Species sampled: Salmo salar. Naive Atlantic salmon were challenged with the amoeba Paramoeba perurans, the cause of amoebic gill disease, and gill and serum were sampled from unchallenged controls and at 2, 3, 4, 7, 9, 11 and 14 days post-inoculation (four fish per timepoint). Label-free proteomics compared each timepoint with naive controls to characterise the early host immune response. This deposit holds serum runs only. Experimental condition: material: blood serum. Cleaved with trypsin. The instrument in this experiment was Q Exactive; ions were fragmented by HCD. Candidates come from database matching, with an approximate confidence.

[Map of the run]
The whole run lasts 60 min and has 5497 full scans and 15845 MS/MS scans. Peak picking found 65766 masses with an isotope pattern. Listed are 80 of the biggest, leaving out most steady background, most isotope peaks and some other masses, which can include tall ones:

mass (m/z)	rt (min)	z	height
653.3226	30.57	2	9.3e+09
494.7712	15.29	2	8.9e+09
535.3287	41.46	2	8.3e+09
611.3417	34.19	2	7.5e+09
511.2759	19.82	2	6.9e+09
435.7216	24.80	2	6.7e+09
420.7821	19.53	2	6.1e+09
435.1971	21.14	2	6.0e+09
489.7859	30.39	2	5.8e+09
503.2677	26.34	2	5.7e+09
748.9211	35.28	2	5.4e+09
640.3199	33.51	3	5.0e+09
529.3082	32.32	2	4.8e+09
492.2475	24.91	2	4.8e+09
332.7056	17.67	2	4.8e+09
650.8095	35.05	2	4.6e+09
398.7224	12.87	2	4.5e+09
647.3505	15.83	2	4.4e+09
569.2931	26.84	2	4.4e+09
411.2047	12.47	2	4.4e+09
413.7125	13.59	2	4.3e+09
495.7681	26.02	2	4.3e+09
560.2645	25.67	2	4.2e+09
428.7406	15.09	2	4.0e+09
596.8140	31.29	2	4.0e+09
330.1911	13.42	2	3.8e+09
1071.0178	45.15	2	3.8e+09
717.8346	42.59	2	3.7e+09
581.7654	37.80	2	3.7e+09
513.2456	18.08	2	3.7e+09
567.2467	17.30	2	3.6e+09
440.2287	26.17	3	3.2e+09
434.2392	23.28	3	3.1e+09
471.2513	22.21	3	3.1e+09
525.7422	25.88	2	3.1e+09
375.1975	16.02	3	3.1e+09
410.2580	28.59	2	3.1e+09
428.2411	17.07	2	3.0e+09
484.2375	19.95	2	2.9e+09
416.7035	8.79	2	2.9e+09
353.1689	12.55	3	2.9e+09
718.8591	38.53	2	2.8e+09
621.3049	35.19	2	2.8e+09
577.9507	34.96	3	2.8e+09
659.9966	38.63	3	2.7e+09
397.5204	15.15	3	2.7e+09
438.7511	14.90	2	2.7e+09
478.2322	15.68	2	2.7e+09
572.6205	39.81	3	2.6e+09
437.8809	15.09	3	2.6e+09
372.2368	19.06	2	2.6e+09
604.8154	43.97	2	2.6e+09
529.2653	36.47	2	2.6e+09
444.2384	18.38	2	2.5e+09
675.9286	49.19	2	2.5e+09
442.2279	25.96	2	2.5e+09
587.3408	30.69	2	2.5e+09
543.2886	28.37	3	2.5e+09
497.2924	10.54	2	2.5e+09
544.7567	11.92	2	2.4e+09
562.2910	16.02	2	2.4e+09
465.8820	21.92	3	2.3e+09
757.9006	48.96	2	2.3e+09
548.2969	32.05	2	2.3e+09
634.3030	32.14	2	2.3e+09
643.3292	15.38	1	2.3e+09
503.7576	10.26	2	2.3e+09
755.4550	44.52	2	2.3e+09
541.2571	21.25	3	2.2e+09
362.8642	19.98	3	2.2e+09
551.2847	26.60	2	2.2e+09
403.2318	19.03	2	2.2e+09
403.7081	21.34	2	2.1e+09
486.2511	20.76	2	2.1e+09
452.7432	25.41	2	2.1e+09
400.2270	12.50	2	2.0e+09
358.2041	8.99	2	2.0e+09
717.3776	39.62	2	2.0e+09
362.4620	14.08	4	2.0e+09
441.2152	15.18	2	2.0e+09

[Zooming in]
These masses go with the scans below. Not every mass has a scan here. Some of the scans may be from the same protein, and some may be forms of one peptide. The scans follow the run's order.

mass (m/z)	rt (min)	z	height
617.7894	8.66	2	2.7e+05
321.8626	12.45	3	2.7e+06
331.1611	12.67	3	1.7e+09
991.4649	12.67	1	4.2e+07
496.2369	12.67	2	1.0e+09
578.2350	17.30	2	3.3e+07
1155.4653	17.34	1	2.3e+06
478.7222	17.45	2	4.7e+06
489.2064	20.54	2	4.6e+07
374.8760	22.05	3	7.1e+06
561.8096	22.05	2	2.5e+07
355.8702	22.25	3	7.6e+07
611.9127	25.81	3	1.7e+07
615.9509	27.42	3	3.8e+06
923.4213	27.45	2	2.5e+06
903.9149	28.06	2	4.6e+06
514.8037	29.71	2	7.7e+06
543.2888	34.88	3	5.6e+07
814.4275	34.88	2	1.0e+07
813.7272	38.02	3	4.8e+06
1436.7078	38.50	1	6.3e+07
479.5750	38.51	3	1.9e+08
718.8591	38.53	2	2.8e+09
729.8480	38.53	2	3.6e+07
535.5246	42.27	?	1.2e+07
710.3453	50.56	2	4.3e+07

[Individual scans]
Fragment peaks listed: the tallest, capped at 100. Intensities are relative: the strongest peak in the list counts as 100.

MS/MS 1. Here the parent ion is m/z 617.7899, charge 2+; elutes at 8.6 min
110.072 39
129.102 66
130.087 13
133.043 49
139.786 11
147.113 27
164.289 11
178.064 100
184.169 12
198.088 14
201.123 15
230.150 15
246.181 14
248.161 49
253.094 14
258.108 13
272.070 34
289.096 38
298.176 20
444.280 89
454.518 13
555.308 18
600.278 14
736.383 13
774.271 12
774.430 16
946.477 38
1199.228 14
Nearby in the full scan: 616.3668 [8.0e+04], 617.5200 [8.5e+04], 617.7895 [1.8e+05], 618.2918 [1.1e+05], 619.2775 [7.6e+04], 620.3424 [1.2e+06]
Shortlist:
  C[Carbamidomethyl]QDGTTQPVTK [secure]
Peak assignments: 147.113 y1 | 248.161 y2 | 444.280 y4 | 774.430 y7 | 946.477 y9 | 289.096 b2 | 129.102 y1-H2O | 130.087 y1-NH3 | 230.150 y2-H2O | 555.308 y5-NH3 | 272.070 b2-NH3 | 774.271 b7-NH3 | 133.043 a1 | 201.123 internal-VT | 298.176 internal-PVT

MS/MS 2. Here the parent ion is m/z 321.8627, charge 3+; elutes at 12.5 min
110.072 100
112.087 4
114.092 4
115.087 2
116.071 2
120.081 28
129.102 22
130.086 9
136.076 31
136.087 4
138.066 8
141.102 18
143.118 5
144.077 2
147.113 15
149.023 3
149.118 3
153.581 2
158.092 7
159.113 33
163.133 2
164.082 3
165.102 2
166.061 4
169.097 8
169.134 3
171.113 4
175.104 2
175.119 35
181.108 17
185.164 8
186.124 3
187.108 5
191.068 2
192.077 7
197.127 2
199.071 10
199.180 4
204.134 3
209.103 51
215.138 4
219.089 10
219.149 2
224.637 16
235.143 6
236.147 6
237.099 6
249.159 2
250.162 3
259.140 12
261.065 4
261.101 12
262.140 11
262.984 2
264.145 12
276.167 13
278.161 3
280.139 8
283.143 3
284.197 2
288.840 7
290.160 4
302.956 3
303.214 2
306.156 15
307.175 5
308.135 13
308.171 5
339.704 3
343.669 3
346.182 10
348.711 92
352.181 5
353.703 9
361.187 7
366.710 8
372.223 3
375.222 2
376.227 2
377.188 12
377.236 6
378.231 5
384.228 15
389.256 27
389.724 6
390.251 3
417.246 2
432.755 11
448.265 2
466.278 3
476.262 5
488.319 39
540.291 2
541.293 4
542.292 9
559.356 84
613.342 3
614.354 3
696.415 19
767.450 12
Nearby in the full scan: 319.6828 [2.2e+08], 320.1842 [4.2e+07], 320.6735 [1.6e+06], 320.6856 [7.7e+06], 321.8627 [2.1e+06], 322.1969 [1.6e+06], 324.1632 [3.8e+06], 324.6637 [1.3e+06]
Shortlist:
  VPAHAVITR [secure]
Peak assignments: 175.119 y1 | 276.167 y2 | 488.319 y4 | 559.356 y5 | 696.415 y6 | 348.711 y6²⁺ | 767.450 y7 | 384.228 y7²⁺ | 432.755 y8²⁺ | 288.840 y8³⁺ | 197.127 b2 | 476.262 b5 | 158.092 y1-NH3 | 259.140 y2-NH3 | 372.223 y3-NH3 | 186.124 y3-H2O²⁺ | 236.147 y4-NH3²⁺ | 339.704 y6-H2O²⁺ | 375.222 y7-H2O²⁺ | 169.134 a2 | 448.265 a5 | 141.102 internal-PA-CO | 143.118 internal-AV-CO | 169.097 internal-PA | 171.113 internal-AV | 181.108 internal-AH-CO | 209.103 internal-AH | 215.138 internal-IT | 280.139 internal-AHA | 284.197 internal-AVI | 306.156 internal-PAH | 308.171 internal-HAV | 110.072 imm H | 112.087 imm R-NH3

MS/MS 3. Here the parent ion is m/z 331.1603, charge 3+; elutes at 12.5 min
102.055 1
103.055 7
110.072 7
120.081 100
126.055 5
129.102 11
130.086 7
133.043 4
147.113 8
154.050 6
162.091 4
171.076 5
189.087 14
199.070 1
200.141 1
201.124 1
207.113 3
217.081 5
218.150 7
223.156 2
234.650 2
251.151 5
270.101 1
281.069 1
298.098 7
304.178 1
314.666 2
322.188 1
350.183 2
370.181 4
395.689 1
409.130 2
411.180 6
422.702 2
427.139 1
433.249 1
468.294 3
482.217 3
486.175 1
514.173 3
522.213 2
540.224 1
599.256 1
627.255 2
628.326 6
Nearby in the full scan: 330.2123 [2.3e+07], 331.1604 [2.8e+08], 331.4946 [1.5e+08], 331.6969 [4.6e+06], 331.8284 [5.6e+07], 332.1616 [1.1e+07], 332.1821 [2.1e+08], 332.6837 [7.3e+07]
Shortlist:
  FSEC[Carbamidomethyl]HLAK [secure]
Peak assignments: 147.113 y1 | 218.150 y2 | 468.294 y4 | 234.650 y4²⁺ | 628.326 y5 | 314.666 y5²⁺ | 422.702 y7²⁺ | 129.102 y1-H2O | 130.086 y1-NH3 | 200.141 y2-H2O | 201.124 y2-NH3 | 370.181 y6-H2O²⁺ | 207.113 a2 | 189.087 internal-SE-CO | 199.070 internal-SE-H2O | 217.081 internal-SE | 223.156 internal-HL-CO | 251.151 internal-HL | 270.101 internal-C[Carbamidomethyl]H-CO | 298.098 internal-C[Carbamidomethyl]H | 322.188 internal-HLA | 409.130 internal-EC[Carbamidomethyl]H-H2O | 411.180 internal-C[Carbamidomethyl]HL | 427.139 internal-EC[Carbamidomethyl]H | 482.217 internal-C[Carbamidomethyl]HLA | 514.173 internal-SEC[Carbamidomethyl]H | 540.224 internal-EC[Carbamidomethyl]HL | 102.055 imm E | 110.072 imm H | 120.081 imm F | 133.043 imm C(cam)

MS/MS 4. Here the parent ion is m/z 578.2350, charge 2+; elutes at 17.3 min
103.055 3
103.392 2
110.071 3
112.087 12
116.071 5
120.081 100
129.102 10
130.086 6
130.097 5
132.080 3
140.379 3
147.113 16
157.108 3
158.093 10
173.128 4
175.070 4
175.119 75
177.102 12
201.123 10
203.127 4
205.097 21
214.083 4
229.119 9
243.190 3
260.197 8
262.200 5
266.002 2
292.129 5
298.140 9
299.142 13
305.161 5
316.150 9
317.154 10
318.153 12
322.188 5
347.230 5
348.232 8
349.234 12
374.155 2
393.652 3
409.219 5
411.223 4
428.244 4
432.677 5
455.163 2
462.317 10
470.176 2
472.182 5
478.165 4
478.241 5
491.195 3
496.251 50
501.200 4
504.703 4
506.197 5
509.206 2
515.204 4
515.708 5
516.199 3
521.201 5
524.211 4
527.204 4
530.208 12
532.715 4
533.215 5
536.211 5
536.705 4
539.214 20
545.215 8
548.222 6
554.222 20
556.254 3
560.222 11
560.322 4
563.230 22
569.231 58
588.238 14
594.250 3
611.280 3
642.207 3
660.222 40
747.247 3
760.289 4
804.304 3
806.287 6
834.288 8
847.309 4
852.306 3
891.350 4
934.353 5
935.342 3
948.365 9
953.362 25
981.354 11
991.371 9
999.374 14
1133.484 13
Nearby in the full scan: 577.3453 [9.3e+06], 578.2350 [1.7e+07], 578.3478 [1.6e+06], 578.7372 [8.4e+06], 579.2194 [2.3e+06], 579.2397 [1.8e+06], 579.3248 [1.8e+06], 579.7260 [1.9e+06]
Shortlist:
  FGSSGSDSSFR with a sodium ion in place of a proton (+21.982 Da) (unlocalised) [probable]
Peak assignments: 175.119 y1 | 322.188 y2 | 409.219 y3 | 496.251 y4 | 432.677 y8²⁺ | 504.703 y10²⁺ | 205.097 b2 | 292.129 b3 | 660.222 b7 | 834.288 b9 | 981.354 b10 | 157.108 y1-H2O | 158.093 y1-NH3 | 305.161 y2-NH3 | 478.241 y4-H2O | 760.289 y7-NH3 | 934.353 y9-NH3 | 991.371 y10-NH3 | 642.207 b7-H2O | 177.102 a2 | 806.287 a9 | 953.362 a10 | 569.231 p-H2O²⁺ | 175.070 internal-SS | 112.087 imm R-NH3 | 120.081 imm F

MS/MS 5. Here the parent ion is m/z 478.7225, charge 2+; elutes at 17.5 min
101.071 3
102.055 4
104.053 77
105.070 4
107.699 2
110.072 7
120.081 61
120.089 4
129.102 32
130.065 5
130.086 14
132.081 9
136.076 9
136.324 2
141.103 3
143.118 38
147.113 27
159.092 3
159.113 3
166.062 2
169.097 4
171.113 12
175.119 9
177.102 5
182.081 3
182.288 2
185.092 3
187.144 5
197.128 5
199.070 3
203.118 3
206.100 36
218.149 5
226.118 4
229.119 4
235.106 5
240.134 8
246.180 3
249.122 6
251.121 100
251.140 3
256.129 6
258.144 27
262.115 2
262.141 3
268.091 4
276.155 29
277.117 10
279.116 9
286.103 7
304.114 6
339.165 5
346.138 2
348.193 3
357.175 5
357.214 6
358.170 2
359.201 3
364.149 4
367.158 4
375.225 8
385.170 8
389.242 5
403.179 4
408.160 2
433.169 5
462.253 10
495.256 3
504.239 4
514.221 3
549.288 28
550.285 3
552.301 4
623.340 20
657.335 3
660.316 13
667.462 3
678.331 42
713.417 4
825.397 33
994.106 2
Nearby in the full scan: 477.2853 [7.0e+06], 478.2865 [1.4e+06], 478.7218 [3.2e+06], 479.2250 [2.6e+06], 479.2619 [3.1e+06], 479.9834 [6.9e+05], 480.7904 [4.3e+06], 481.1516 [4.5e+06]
Shortlist:
  MFQ[Deamidated]SSVEK [secure]
Peak assignments: 147.113 y1 | 276.155 y2 | 375.225 y3 | 462.253 y4 | 549.288 y5 | 678.331 y6 | 825.397 y7 | 279.116 b2 | 408.160 b3 | 129.102 y1-H2O | 130.086 y1-NH3 | 258.144 y2-H2O | 357.214 y3-H2O | 660.316 y6-H2O | 251.121 a2 | 229.119 internal-VE | 249.122 internal-FQ[Deamidated]-CO | 277.117 internal-FQ[Deamidated] | 286.103 internal-Q[Deamidated]SS-H2O | 304.114 internal-Q[Deamidated]SS | 346.138 internal-FQ[Deamidated]S-H2O | 364.149 internal-FQ[Deamidated]S | 403.179 internal-Q[Deamidated]SSV | 102.055 imm E | 104.053 imm M | 120.081 imm F

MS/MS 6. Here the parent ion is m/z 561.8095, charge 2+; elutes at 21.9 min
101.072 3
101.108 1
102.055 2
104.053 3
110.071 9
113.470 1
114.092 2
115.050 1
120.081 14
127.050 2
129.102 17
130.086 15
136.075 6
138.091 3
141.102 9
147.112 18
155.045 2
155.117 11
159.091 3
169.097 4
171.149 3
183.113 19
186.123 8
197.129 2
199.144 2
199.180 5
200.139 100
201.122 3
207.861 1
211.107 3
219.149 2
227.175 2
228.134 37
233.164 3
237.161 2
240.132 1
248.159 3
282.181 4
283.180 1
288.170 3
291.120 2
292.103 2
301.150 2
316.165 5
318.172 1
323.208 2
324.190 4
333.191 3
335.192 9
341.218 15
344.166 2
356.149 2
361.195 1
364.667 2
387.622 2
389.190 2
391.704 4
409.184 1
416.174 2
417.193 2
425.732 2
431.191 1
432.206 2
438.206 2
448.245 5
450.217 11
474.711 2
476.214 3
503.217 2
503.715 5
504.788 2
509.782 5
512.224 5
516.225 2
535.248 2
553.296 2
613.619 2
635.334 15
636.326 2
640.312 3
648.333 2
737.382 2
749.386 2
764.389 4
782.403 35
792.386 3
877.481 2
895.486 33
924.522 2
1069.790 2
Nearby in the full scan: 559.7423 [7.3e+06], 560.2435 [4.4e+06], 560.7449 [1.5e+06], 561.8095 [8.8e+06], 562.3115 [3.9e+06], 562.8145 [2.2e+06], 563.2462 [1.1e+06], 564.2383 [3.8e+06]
Shortlist:
  NLLFK[Carbamidomethyl]DSTK [favoured]
Peak assignments: 147.112 y1 | 248.159 y2 | 335.192 y3 | 450.217 y4 | 635.334 y5 | 318.172 y5²⁺ | 782.403 y6 | 391.704 y6²⁺ | 895.486 y7 | 448.245 y7²⁺ | 504.788 y8²⁺ | 228.134 b2 | 341.218 b3 | 129.102 y1-H2O | 130.086 y1-NH3 | 432.206 y4-H2O | 764.389 y6-H2O | 877.481 y7-H2O | 211.107 b2-NH3 | 323.208 b3-H2O | 324.190 b3-NH3 | 200.139 a2 | 553.296 p-NH3²⁺ | 199.180 internal-LL-CO | 227.175 internal-LL | 301.150 internal-K[Carbamidomethyl]D | 333.191 internal-FK[Carbamidomethyl] | 535.248 internal-FK[Carbamidomethyl]DS | 101.108 imm K | 120.081 imm F

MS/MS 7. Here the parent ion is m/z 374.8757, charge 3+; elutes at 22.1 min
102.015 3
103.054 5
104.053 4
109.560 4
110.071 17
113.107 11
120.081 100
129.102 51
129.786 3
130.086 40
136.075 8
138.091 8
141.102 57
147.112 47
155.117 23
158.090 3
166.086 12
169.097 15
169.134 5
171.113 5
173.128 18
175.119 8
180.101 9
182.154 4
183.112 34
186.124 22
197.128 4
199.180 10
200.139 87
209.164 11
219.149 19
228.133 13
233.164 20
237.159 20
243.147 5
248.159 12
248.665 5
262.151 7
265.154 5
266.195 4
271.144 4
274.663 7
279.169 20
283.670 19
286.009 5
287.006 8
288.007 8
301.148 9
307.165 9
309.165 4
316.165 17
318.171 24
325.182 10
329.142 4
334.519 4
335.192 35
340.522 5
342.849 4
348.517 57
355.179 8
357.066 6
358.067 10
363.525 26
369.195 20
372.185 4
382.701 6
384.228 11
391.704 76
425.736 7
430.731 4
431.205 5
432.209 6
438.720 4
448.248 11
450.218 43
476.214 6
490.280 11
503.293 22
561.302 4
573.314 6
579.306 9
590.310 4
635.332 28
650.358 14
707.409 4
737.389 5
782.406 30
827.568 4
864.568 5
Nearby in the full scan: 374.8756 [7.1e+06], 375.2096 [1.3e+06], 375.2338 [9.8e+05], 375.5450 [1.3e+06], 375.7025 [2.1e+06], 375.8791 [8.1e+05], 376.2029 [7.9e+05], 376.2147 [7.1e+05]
Shortlist:
  NLLFK[Carbamidomethyl]DSTK [favoured]
Peak assignments: 147.112 y1 | 248.159 y2 | 335.192 y3 | 450.218 y4 | 635.332 y5 | 318.171 y5²⁺ | 782.406 y6 | 391.704 y6²⁺ | 448.248 y7²⁺ | 228.133 b2 | 129.102 y1-H2O | 130.086 y1-NH3 | 432.209 y4-H2O | 309.165 y5-H2O²⁺ | 382.701 y6-H2O²⁺ | 200.139 a2 | 301.148 internal-K[Carbamidomethyl]D | 561.302 internal-LFK[Carbamidomethyl]D | 120.081 imm F

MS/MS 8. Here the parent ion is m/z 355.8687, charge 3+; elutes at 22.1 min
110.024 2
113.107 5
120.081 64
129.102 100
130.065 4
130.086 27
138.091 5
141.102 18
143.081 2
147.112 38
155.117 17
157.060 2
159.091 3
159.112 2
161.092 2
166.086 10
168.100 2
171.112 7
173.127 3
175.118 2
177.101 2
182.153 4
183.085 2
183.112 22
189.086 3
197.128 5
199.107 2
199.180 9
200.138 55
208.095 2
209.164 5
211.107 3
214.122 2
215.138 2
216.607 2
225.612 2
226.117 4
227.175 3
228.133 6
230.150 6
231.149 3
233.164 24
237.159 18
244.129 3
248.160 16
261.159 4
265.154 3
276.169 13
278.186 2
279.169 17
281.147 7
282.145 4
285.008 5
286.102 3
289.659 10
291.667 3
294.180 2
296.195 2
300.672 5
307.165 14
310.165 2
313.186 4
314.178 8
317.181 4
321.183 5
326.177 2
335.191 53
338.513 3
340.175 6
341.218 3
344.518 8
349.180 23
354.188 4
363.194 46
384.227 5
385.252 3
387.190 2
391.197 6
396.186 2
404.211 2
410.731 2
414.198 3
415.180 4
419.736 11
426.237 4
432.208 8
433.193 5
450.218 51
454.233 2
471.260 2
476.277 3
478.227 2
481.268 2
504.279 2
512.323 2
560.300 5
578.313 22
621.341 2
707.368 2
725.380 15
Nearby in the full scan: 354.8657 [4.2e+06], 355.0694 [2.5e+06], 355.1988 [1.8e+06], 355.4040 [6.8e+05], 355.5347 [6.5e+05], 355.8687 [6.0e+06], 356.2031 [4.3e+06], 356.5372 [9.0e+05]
Shortlist:
  NLLFKDSTK [secure]
Peak assignments: 147.112 y1 | 248.160 y2 | 335.191 y3 | 168.100 y3²⁺ | 450.218 y4 | 225.612 y4²⁺ | 578.313 y5 | 289.659 y5²⁺ | 725.380 y6 | 363.194 y6²⁺ | 419.736 y7²⁺ | 476.277 y8²⁺ | 228.133 b2 | 341.218 b3 | 129.102 y1-H2O | 130.086 y1-NH3 | 230.150 y2-H2O | 317.181 y3-H2O | 432.208 y4-H2O | 433.193 y4-NH3 | 216.607 y4-H2O²⁺ | 560.300 y5-H2O | 281.147 y5-NH3²⁺ | 707.368 y6-H2O | 354.188 y6-H2O²⁺ | 410.731 y7-H2O²⁺ | 211.107 b2-NH3 | 471.260 b4-NH3 | 200.138 a2 | 161.092 internal-ST-CO | 189.086 internal-ST | 199.180 internal-LL-CO | 227.175 internal-LL | 233.164 internal-LF-CO | 244.129 internal-KD | 261.159 internal-LF | 276.169 internal-FK | 391.197 internal-FKD | 478.227 internal-FKDS | 504.279 internal-LFKD | 120.081 imm F

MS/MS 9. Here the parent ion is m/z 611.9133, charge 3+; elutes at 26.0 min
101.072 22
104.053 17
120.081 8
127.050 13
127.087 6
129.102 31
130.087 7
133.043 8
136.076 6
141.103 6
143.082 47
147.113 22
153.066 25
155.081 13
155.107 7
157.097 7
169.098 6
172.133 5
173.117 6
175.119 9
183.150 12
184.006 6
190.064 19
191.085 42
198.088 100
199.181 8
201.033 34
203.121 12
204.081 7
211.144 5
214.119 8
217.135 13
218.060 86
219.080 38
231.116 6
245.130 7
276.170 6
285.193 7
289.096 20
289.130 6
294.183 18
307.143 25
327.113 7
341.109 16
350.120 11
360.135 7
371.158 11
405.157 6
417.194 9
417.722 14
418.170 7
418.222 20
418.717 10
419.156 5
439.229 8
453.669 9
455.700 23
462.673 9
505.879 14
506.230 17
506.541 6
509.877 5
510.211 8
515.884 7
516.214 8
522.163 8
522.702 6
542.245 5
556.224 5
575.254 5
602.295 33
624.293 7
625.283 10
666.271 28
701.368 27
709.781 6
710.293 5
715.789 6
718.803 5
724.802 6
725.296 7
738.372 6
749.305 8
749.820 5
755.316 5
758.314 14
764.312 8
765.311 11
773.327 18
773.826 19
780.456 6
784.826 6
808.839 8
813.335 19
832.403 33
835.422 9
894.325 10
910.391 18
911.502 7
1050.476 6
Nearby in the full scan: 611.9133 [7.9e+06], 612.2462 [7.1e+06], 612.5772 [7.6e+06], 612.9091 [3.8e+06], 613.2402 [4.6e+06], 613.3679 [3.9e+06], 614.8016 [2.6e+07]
Shortlist: none found

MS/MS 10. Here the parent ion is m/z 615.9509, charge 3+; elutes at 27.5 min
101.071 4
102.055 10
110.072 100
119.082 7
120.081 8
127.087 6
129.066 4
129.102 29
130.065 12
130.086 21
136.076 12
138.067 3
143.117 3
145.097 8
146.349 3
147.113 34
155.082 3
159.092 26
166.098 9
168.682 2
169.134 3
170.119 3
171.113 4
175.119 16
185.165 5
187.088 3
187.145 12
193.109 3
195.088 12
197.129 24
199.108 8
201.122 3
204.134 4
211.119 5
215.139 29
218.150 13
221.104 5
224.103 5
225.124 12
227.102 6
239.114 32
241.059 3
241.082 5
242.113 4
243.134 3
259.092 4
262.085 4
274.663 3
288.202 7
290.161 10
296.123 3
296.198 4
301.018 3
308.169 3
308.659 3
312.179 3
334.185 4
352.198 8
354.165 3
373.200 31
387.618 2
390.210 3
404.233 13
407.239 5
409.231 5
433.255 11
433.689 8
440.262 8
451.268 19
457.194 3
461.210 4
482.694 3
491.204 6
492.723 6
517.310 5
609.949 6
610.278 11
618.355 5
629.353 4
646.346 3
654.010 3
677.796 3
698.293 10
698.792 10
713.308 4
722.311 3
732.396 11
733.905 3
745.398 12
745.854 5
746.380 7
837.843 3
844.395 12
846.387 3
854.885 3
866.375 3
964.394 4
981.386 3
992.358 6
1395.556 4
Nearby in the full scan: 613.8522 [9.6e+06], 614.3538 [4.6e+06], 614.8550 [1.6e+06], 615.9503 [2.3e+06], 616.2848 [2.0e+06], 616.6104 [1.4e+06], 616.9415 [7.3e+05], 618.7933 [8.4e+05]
Shortlist:
  HTIVPESTDGNGPDWAK with a sodium ion in place of a proton (+21.982 Da); the site is not settled [probable]
Peak assignments: 147.113 y1 | 218.150 y2 | 404.233 y3 | 308.659 y5²⁺ | 844.395 y8 | 491.204 y9²⁺ | 698.293 y13²⁺ | 854.885 y16²⁺ | 239.114 b2 | 352.198 b3 | 451.268 b4 | 274.663 b5²⁺ | 129.102 y1-H2O | 130.086 y1-NH3 | 201.122 y2-NH3 | 482.694 y9-NH3²⁺ | 846.387 y16-NH3²⁺ | 221.104 b2-H2O | 334.185 b3-H2O | 433.255 b4-H2O | 746.380 b7-H2O | 492.723 b9-H2O²⁺ | 713.308 b14-NH3²⁺ | 211.119 a2 | 609.949 p-H2O³⁺ | 610.278 p-NH3³⁺ | 127.087 internal-GP-CO | 155.082 internal-GP | 169.134 internal-VP-CO | 187.145 internal-TI-CO | 197.129 internal-VP | 199.108 internal-PE-CO | 215.139 internal-TI | 227.102 internal-PE | 102.055 imm E | 110.072 imm H | 159.092 imm W | 698.792 y13²⁺ M+1

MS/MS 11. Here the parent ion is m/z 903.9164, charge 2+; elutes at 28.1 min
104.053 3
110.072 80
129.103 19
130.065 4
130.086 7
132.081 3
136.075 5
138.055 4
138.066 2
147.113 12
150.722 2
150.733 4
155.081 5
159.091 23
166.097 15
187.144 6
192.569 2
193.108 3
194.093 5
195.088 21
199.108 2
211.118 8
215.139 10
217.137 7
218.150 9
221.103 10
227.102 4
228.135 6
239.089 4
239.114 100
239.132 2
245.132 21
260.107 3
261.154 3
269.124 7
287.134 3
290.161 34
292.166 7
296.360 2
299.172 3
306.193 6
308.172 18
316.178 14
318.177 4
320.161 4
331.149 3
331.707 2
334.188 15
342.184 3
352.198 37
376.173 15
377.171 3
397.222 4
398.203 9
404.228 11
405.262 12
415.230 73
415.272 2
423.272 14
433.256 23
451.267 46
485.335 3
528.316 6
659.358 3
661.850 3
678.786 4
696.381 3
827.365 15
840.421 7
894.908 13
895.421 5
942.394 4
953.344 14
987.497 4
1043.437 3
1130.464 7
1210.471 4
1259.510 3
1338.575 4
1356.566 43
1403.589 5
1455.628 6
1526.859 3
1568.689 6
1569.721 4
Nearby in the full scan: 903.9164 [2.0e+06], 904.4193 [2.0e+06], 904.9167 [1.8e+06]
Relative to scan 10, the neutral mass is about 39.01 Da lighter. Recurring here: scan 10's b2, b3, b4, y1, y2 and y3. Shifted by that mass, divided by the ion's charge: scan 10's y13²⁺ to 678.786.
Shortlist:
  HTIVPESTDGN[Ammonia-loss]GPDWAK [favoured]
Peak assignments: 147.113 y1 | 218.150 y2 | 404.228 y3 | 827.365 y8 | 942.394 y9 | 1043.437 y10 | 1130.464 y11 | 1259.510 y12 | 1356.566 y13 | 678.786 y13²⁺ | 1455.628 y14 | 239.114 b2 | 352.198 b3 | 451.267 b4 | 1403.589 b14 | 129.103 y1-H2O | 130.086 y1-NH3 | 1338.575 y13-H2O | 221.103 b2-H2O | 334.188 b3-H2O | 433.256 b4-H2O | 659.358 b6-H2O | 211.118 a2 | 423.272 a4 | 894.908 p-H2O²⁺ | 155.081 internal-GP | 187.144 internal-TI-CO | 199.108 internal-PE-CO | 215.139 internal-TI | 227.102 internal-PE | 110.072 imm H | 159.091 imm W

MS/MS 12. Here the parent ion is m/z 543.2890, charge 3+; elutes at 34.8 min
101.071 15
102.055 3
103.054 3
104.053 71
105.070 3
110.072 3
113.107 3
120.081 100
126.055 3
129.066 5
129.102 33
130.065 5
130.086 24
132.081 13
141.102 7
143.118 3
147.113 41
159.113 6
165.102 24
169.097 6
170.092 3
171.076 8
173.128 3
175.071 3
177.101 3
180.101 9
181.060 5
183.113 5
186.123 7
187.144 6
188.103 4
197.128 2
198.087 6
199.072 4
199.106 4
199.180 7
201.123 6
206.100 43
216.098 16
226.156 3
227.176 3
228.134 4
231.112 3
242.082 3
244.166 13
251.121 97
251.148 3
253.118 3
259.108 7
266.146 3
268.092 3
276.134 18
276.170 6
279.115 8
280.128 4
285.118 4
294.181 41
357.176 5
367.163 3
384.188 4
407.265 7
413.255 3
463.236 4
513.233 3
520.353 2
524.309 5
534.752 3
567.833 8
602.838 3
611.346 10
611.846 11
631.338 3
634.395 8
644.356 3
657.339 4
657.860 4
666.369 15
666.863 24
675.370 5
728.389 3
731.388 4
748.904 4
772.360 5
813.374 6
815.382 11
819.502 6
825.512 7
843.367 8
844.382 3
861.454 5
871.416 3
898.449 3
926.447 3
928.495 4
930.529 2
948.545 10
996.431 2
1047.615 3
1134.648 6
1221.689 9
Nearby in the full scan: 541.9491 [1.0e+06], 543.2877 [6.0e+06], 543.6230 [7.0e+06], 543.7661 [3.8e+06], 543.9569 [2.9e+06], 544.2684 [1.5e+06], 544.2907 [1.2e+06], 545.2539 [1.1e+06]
Shortlist:
  MFQSSVEK[Carbamidomethyl]NLLFK [probable]
Peak assignments: 147.113 y1 | 294.181 y2 | 407.265 y3 | 520.353 y4 | 634.395 y5 | 819.502 y6 | 948.545 y7 | 1047.615 y8 | 524.309 y8²⁺ | 1134.648 y9 | 567.833 y9²⁺ | 1221.689 y10 | 611.346 y10²⁺ | 675.370 y11²⁺ | 748.904 y12²⁺ | 279.115 b2 | 129.102 y1-H2O | 130.086 y1-NH3 | 276.170 y2-H2O | 930.529 y7-H2O | 602.838 y10-NH3²⁺ | 666.369 y11-H2O²⁺ | 666.863 y11-NH3²⁺ | 251.121 a2 | 175.071 internal-SS | 188.103 internal-QS-CO | 198.087 internal-QS-H2O | 199.180 internal-LL-CO | 216.098 internal-QS | 227.176 internal-LL | 228.134 internal-NL | 276.134 internal-FQ | 101.071 imm Q | 102.055 imm E | 104.053 imm M | 120.081 imm F | 611.846 y10²⁺ M+1

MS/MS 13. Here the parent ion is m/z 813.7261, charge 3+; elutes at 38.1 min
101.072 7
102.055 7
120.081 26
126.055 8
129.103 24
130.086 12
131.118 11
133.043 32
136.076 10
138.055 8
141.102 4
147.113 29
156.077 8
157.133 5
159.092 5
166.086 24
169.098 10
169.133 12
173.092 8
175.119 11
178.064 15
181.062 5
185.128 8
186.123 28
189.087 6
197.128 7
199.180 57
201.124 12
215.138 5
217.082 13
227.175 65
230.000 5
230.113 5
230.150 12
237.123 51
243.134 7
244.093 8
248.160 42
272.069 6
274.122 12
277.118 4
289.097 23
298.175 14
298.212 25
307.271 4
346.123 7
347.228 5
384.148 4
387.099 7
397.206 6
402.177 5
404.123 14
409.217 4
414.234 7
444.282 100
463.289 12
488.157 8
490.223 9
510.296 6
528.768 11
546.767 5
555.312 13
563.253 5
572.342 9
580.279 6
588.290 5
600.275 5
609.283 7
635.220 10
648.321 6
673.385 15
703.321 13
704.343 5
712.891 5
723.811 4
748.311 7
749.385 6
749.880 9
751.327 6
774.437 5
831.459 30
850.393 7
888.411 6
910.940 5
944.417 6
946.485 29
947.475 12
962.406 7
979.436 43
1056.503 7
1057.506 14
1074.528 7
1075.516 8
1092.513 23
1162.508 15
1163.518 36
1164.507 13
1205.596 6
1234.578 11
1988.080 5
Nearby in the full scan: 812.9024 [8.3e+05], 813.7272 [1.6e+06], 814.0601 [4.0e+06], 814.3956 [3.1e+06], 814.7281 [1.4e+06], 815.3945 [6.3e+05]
Compared with scan 1, this peptide measures about 1204.59 Da heavier. Shared peaks include that scan's y1, y2, y4, y7 and y9.
Shortlist:
  DLK[Carbamidomethyl]SSDFELLC[Carbamidomethyl]QDGTTQPVTK [uncertain]
  [Carbamidomethyl]-DLKSSDFELLC[Carbamidomethyl]QDGTTQPVTK [outside chance]
Peak assignments, taking the likeliest candidate: 147.113 y1 | 248.160 y2 | 347.228 y3 | 444.282 y4 | 572.342 y5 | 673.385 y6 | 774.437 y7 | 831.459 y8 | 946.485 y9 | 1074.528 y10 | 1234.578 y11 | 414.234 b3 | 588.290 b5 | 703.321 b6 | 850.393 b7 | 979.436 b8 | 490.223 b8²⁺ | 1092.513 b9 | 546.767 b9²⁺ | 1205.596 b10 | 129.103 y1-H2O | 130.086 y1-NH3 | 230.150 y2-H2O | 555.312 y5-NH3 | 1057.506 y10-NH3 | 528.768 y10-H2O²⁺ | 609.283 y11-NH3²⁺ | 397.206 b3-NH3 | 962.406 b8-NH3 | 201.124 a2 | 298.175 internal-PVT | 402.177 internal-LC[Carbamidomethyl]Q | 404.123 internal-C[Carbamidomethyl]QD | 101.072 imm Q | 102.055 imm E | 120.081 imm F | 133.043 imm C(cam)

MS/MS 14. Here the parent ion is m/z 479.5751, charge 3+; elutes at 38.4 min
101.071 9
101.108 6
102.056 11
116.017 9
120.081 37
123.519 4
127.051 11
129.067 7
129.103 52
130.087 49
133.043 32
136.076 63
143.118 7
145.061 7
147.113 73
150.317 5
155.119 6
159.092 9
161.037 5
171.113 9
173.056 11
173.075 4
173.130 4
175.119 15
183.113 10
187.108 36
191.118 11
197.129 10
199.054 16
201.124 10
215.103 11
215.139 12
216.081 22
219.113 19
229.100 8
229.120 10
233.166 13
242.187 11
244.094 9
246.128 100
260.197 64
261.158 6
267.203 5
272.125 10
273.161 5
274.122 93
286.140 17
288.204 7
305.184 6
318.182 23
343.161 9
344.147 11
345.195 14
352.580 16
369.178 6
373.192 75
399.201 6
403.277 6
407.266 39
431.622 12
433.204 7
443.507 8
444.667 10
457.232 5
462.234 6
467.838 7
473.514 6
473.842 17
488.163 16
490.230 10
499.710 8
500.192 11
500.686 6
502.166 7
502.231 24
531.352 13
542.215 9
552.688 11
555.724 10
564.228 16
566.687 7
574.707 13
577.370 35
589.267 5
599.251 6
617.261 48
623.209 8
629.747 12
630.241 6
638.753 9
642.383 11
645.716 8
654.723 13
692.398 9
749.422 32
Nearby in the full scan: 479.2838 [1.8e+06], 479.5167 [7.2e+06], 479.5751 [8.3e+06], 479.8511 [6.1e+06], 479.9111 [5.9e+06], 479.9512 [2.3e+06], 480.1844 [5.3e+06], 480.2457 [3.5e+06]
Shortlist:
  C[Carbamidomethyl]LVEDAGDVAFIK [secure]
Peak assignments: 147.113 y1 | 260.197 y2 | 407.266 y3 | 577.370 y5 | 692.398 y6 | 749.422 y7 | 274.122 b2 | 373.192 b3 | 502.231 b4 | 617.261 b5 | 129.103 y1-H2O | 130.087 y1-NH3 | 242.187 y2-H2O | 599.251 b5-H2O | 133.043 a1 | 246.128 a2 | 345.195 a3 | 589.267 a5 | 101.071 internal-AG-CO | 129.067 internal-AG | 143.118 internal-VA-CO | 145.061 internal-GD-CO | 171.113 internal-VA | 173.056 internal-GD | 187.108 internal-DV-CO | 191.118 internal-AF-CO | 201.124 internal-VE-CO | 215.103 internal-DV | 219.113 internal-AF | 229.120 internal-VE | 233.166 internal-FI-CO | 244.094 internal-DAG | 261.158 internal-FI | 272.125 internal-GDV | 286.140 internal-DVA | 318.182 internal-VAF | 343.161 internal-AGDV | 344.147 internal-VED | 457.232 internal-LVED | 101.108 imm K | 102.056 imm E | 120.081 imm F

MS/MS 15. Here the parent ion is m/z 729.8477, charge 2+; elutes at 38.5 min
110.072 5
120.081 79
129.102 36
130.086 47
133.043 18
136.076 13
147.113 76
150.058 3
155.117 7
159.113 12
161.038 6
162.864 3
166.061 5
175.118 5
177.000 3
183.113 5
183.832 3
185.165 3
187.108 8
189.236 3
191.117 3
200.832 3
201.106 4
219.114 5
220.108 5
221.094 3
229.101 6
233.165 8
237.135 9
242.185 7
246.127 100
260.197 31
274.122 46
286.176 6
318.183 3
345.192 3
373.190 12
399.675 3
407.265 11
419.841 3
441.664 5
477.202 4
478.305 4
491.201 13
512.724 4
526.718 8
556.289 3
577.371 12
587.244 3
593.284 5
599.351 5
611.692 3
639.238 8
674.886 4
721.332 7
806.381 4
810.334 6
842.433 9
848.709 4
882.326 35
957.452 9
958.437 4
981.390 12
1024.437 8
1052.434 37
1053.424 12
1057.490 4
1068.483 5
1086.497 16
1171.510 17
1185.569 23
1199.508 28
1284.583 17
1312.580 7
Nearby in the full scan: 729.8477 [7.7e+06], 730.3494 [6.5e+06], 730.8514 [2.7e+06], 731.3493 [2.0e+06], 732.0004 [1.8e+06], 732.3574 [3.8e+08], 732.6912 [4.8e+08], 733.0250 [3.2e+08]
Against scan 14, the neutral mass is about 21.98 Da heavier. The peaks in common include scan 14's b2, b3, y1, y2, y3 and y5.
Shortlist:
  C[Carbamidomethyl]LVEDAGDVAFIK and a sodium ion in place of a proton (+21.982 Da), position not fixed by the fragments [probable]
Peak assignments: 147.113 y1 | 260.197 y2 | 407.265 y3 | 478.305 y4 | 577.371 y5 | 842.433 y8 | 957.452 y9 | 1086.497 y10 | 1185.569 y11 | 593.284 y11²⁺ | 274.122 b2 | 373.190 b3 | 882.326 b8 | 981.390 b9 | 1052.434 b10 | 1199.508 b11 | 1312.580 b12 | 129.102 y1-H2O | 130.086 y1-NH3 | 242.185 y2-H2O | 1068.483 y10-H2O | 133.043 a1 | 246.127 a2 | 345.192 a3 | 1024.437 a10 | 1171.510 a11 | 1284.583 a12 | 721.332 p-NH3²⁺ | 191.117 internal-AF-CO | 219.114 internal-AF | 318.183 internal-VAF | 120.081 imm F

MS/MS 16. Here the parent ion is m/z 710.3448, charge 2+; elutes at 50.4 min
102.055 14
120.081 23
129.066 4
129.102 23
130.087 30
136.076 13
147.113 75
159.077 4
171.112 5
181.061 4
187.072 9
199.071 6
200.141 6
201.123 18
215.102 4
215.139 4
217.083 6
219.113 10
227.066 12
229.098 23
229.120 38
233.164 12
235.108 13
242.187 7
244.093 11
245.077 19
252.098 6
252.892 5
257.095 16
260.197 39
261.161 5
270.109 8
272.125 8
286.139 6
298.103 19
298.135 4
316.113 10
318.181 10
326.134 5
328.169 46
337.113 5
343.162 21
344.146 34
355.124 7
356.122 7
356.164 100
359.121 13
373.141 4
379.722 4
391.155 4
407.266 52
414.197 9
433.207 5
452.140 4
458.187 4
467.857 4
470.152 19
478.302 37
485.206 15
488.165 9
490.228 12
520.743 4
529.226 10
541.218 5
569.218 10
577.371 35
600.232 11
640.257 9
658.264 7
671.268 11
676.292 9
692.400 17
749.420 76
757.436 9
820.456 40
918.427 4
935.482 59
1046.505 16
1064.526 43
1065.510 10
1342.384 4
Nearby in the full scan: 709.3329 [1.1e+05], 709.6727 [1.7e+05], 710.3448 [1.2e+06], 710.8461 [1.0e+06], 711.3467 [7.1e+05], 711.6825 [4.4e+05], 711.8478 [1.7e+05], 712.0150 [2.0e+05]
Relative to scan 14, this peptide measures about 17.03 Da lighter. Shared peaks include scan 14's y1, y2, y3, y5, y6 and y7. Moved by the same mass: that scan's b2 to 257.095, b3 to 356.164, b4 to 485.206, b5 to 600.232.
Shortlist:
  C[Pyro-carbamidomethyl]LVEDAGDVAFIK [favoured]
Peak assignments: 147.113 y1 | 260.197 y2 | 407.266 y3 | 478.302 y4 | 577.371 y5 | 692.400 y6 | 749.420 y7 | 820.456 y8 | 935.482 y9 | 1064.526 y10 | 257.095 b2 | 356.164 b3 | 485.206 b4 | 600.232 b5 | 671.268 b6 | 129.102 y1-H2O | 130.087 y1-NH3 | 242.187 y2-H2O | 229.098 a2 | 328.169 a3 | 129.066 internal-AG | 159.077 internal-DA-CO | 171.112 internal-VA | 187.072 internal-DA | 201.123 internal-VE-CO | 215.102 internal-DV | 217.083 internal-ED-CO | 219.113 internal-AF | 227.066 internal-ED-H2O | 229.120 internal-VE | 233.164 internal-FI-CO | 244.093 internal-DAG | 245.077 internal-ED | 261.161 internal-FI | 272.125 internal-GDV | 286.139 internal-DVA | 298.103 internal-EDA-H2O | 316.113 internal-EDA | 318.181 internal-VAF | 326.134 internal-VED-H2O | 343.162 internal-AGDV | 344.146 internal-VED | 359.121 internal-DAGD | 433.207 internal-DVAF | 102.055 imm E | 120.081 imm F

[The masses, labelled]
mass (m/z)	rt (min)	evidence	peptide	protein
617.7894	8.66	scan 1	C[Carbamidomethyl]QDGTTQPVTK	tf1 (or a close relative)
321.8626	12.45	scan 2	VPAHAVITR	tf1 (or a close relative)
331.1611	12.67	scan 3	FSEC[Carbamidomethyl]HLAK	tf1 (or a close relative)
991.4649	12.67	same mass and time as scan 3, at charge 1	FSEC[Carbamidomethyl]HLAK	tf1 (or a close relative)
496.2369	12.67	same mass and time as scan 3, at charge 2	FSEC[Carbamidomethyl]HLAK	tf1 (or a close relative)
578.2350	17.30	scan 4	FGSSGSDSSFR with a sodium ion in place of a proton (+21.982 Da); the site is not settled	tf1 (or a close relative)
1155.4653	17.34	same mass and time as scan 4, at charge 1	FGSSGSDSSFR with a sodium ion in place of a proton (+21.982 Da) (unlocalised)	tf1 (or a close relative)
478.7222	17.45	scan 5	MFQ[Deamidated]SSVEK	tf1 (or a close relative)
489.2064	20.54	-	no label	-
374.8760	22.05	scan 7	NLLFK[Carbamidomethyl]DSTK (uncertain)	tf1 (or a close relative), if the peptide is right
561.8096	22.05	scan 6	NLLFK[Carbamidomethyl]DSTK (uncertain)	tf1 (or a close relative), if the peptide is right
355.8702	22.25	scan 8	NLLFKDSTK	tf1 (or a close relative)
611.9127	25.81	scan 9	no label	-
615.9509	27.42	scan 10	HTIVPESTDGNGPDWAK + a sodium ion in place of a proton (+21.982 Da) (site open)	tf1 (or a close relative)
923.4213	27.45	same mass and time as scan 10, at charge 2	HTIVPESTDGNGPDWAK with a sodium ion in place of a proton (+21.982 Da); the site is not settled	tf1 (or a close relative)
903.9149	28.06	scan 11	HTIVPESTDGN[Ammonia-loss]GPDWAK (uncertain)	tf1 (or a close relative), if the peptide is right
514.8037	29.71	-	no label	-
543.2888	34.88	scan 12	MFQSSVEK[Carbamidomethyl]NLLFK	tf1 (or a close relative)
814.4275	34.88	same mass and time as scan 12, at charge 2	MFQSSVEK[Carbamidomethyl]NLLFK	tf1 (or a close relative)
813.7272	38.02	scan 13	DLK[Carbamidomethyl]SSDFELLC[Carbamidomethyl]QDGTTQPVTK (uncertain)	tf1 (or a close relative), if the peptide is right
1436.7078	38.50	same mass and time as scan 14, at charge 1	C[Carbamidomethyl]LVEDAGDVAFIK	tf1 (or a close relative)
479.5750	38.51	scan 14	C[Carbamidomethyl]LVEDAGDVAFIK	tf1 (or a close relative)
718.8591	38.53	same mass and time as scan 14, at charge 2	C[Carbamidomethyl]LVEDAGDVAFIK	tf1 (or a close relative)
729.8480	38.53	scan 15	C[Carbamidomethyl]LVEDAGDVAFIK + a sodium ion in place of a proton (+21.982 Da) (site open)	tf1 (or a close relative)
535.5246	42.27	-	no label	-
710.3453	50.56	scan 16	C[Pyro-carbamidomethyl]LVEDAGDVAFIK (uncertain)	tf1 (or a close relative), if the peptide is right

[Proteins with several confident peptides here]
- Scans 1, 2, 3, 4, 5, 8, 10, 12, 14 and 15: 9 peptides of Serotransferrin-1 (tf1, P80426). These scans cover residues 529-558, 569-596 and 614-641 of its 690 residues. Each could also come from a close relative. Scans 6, 7, 11, 13 and 16 may belong here too.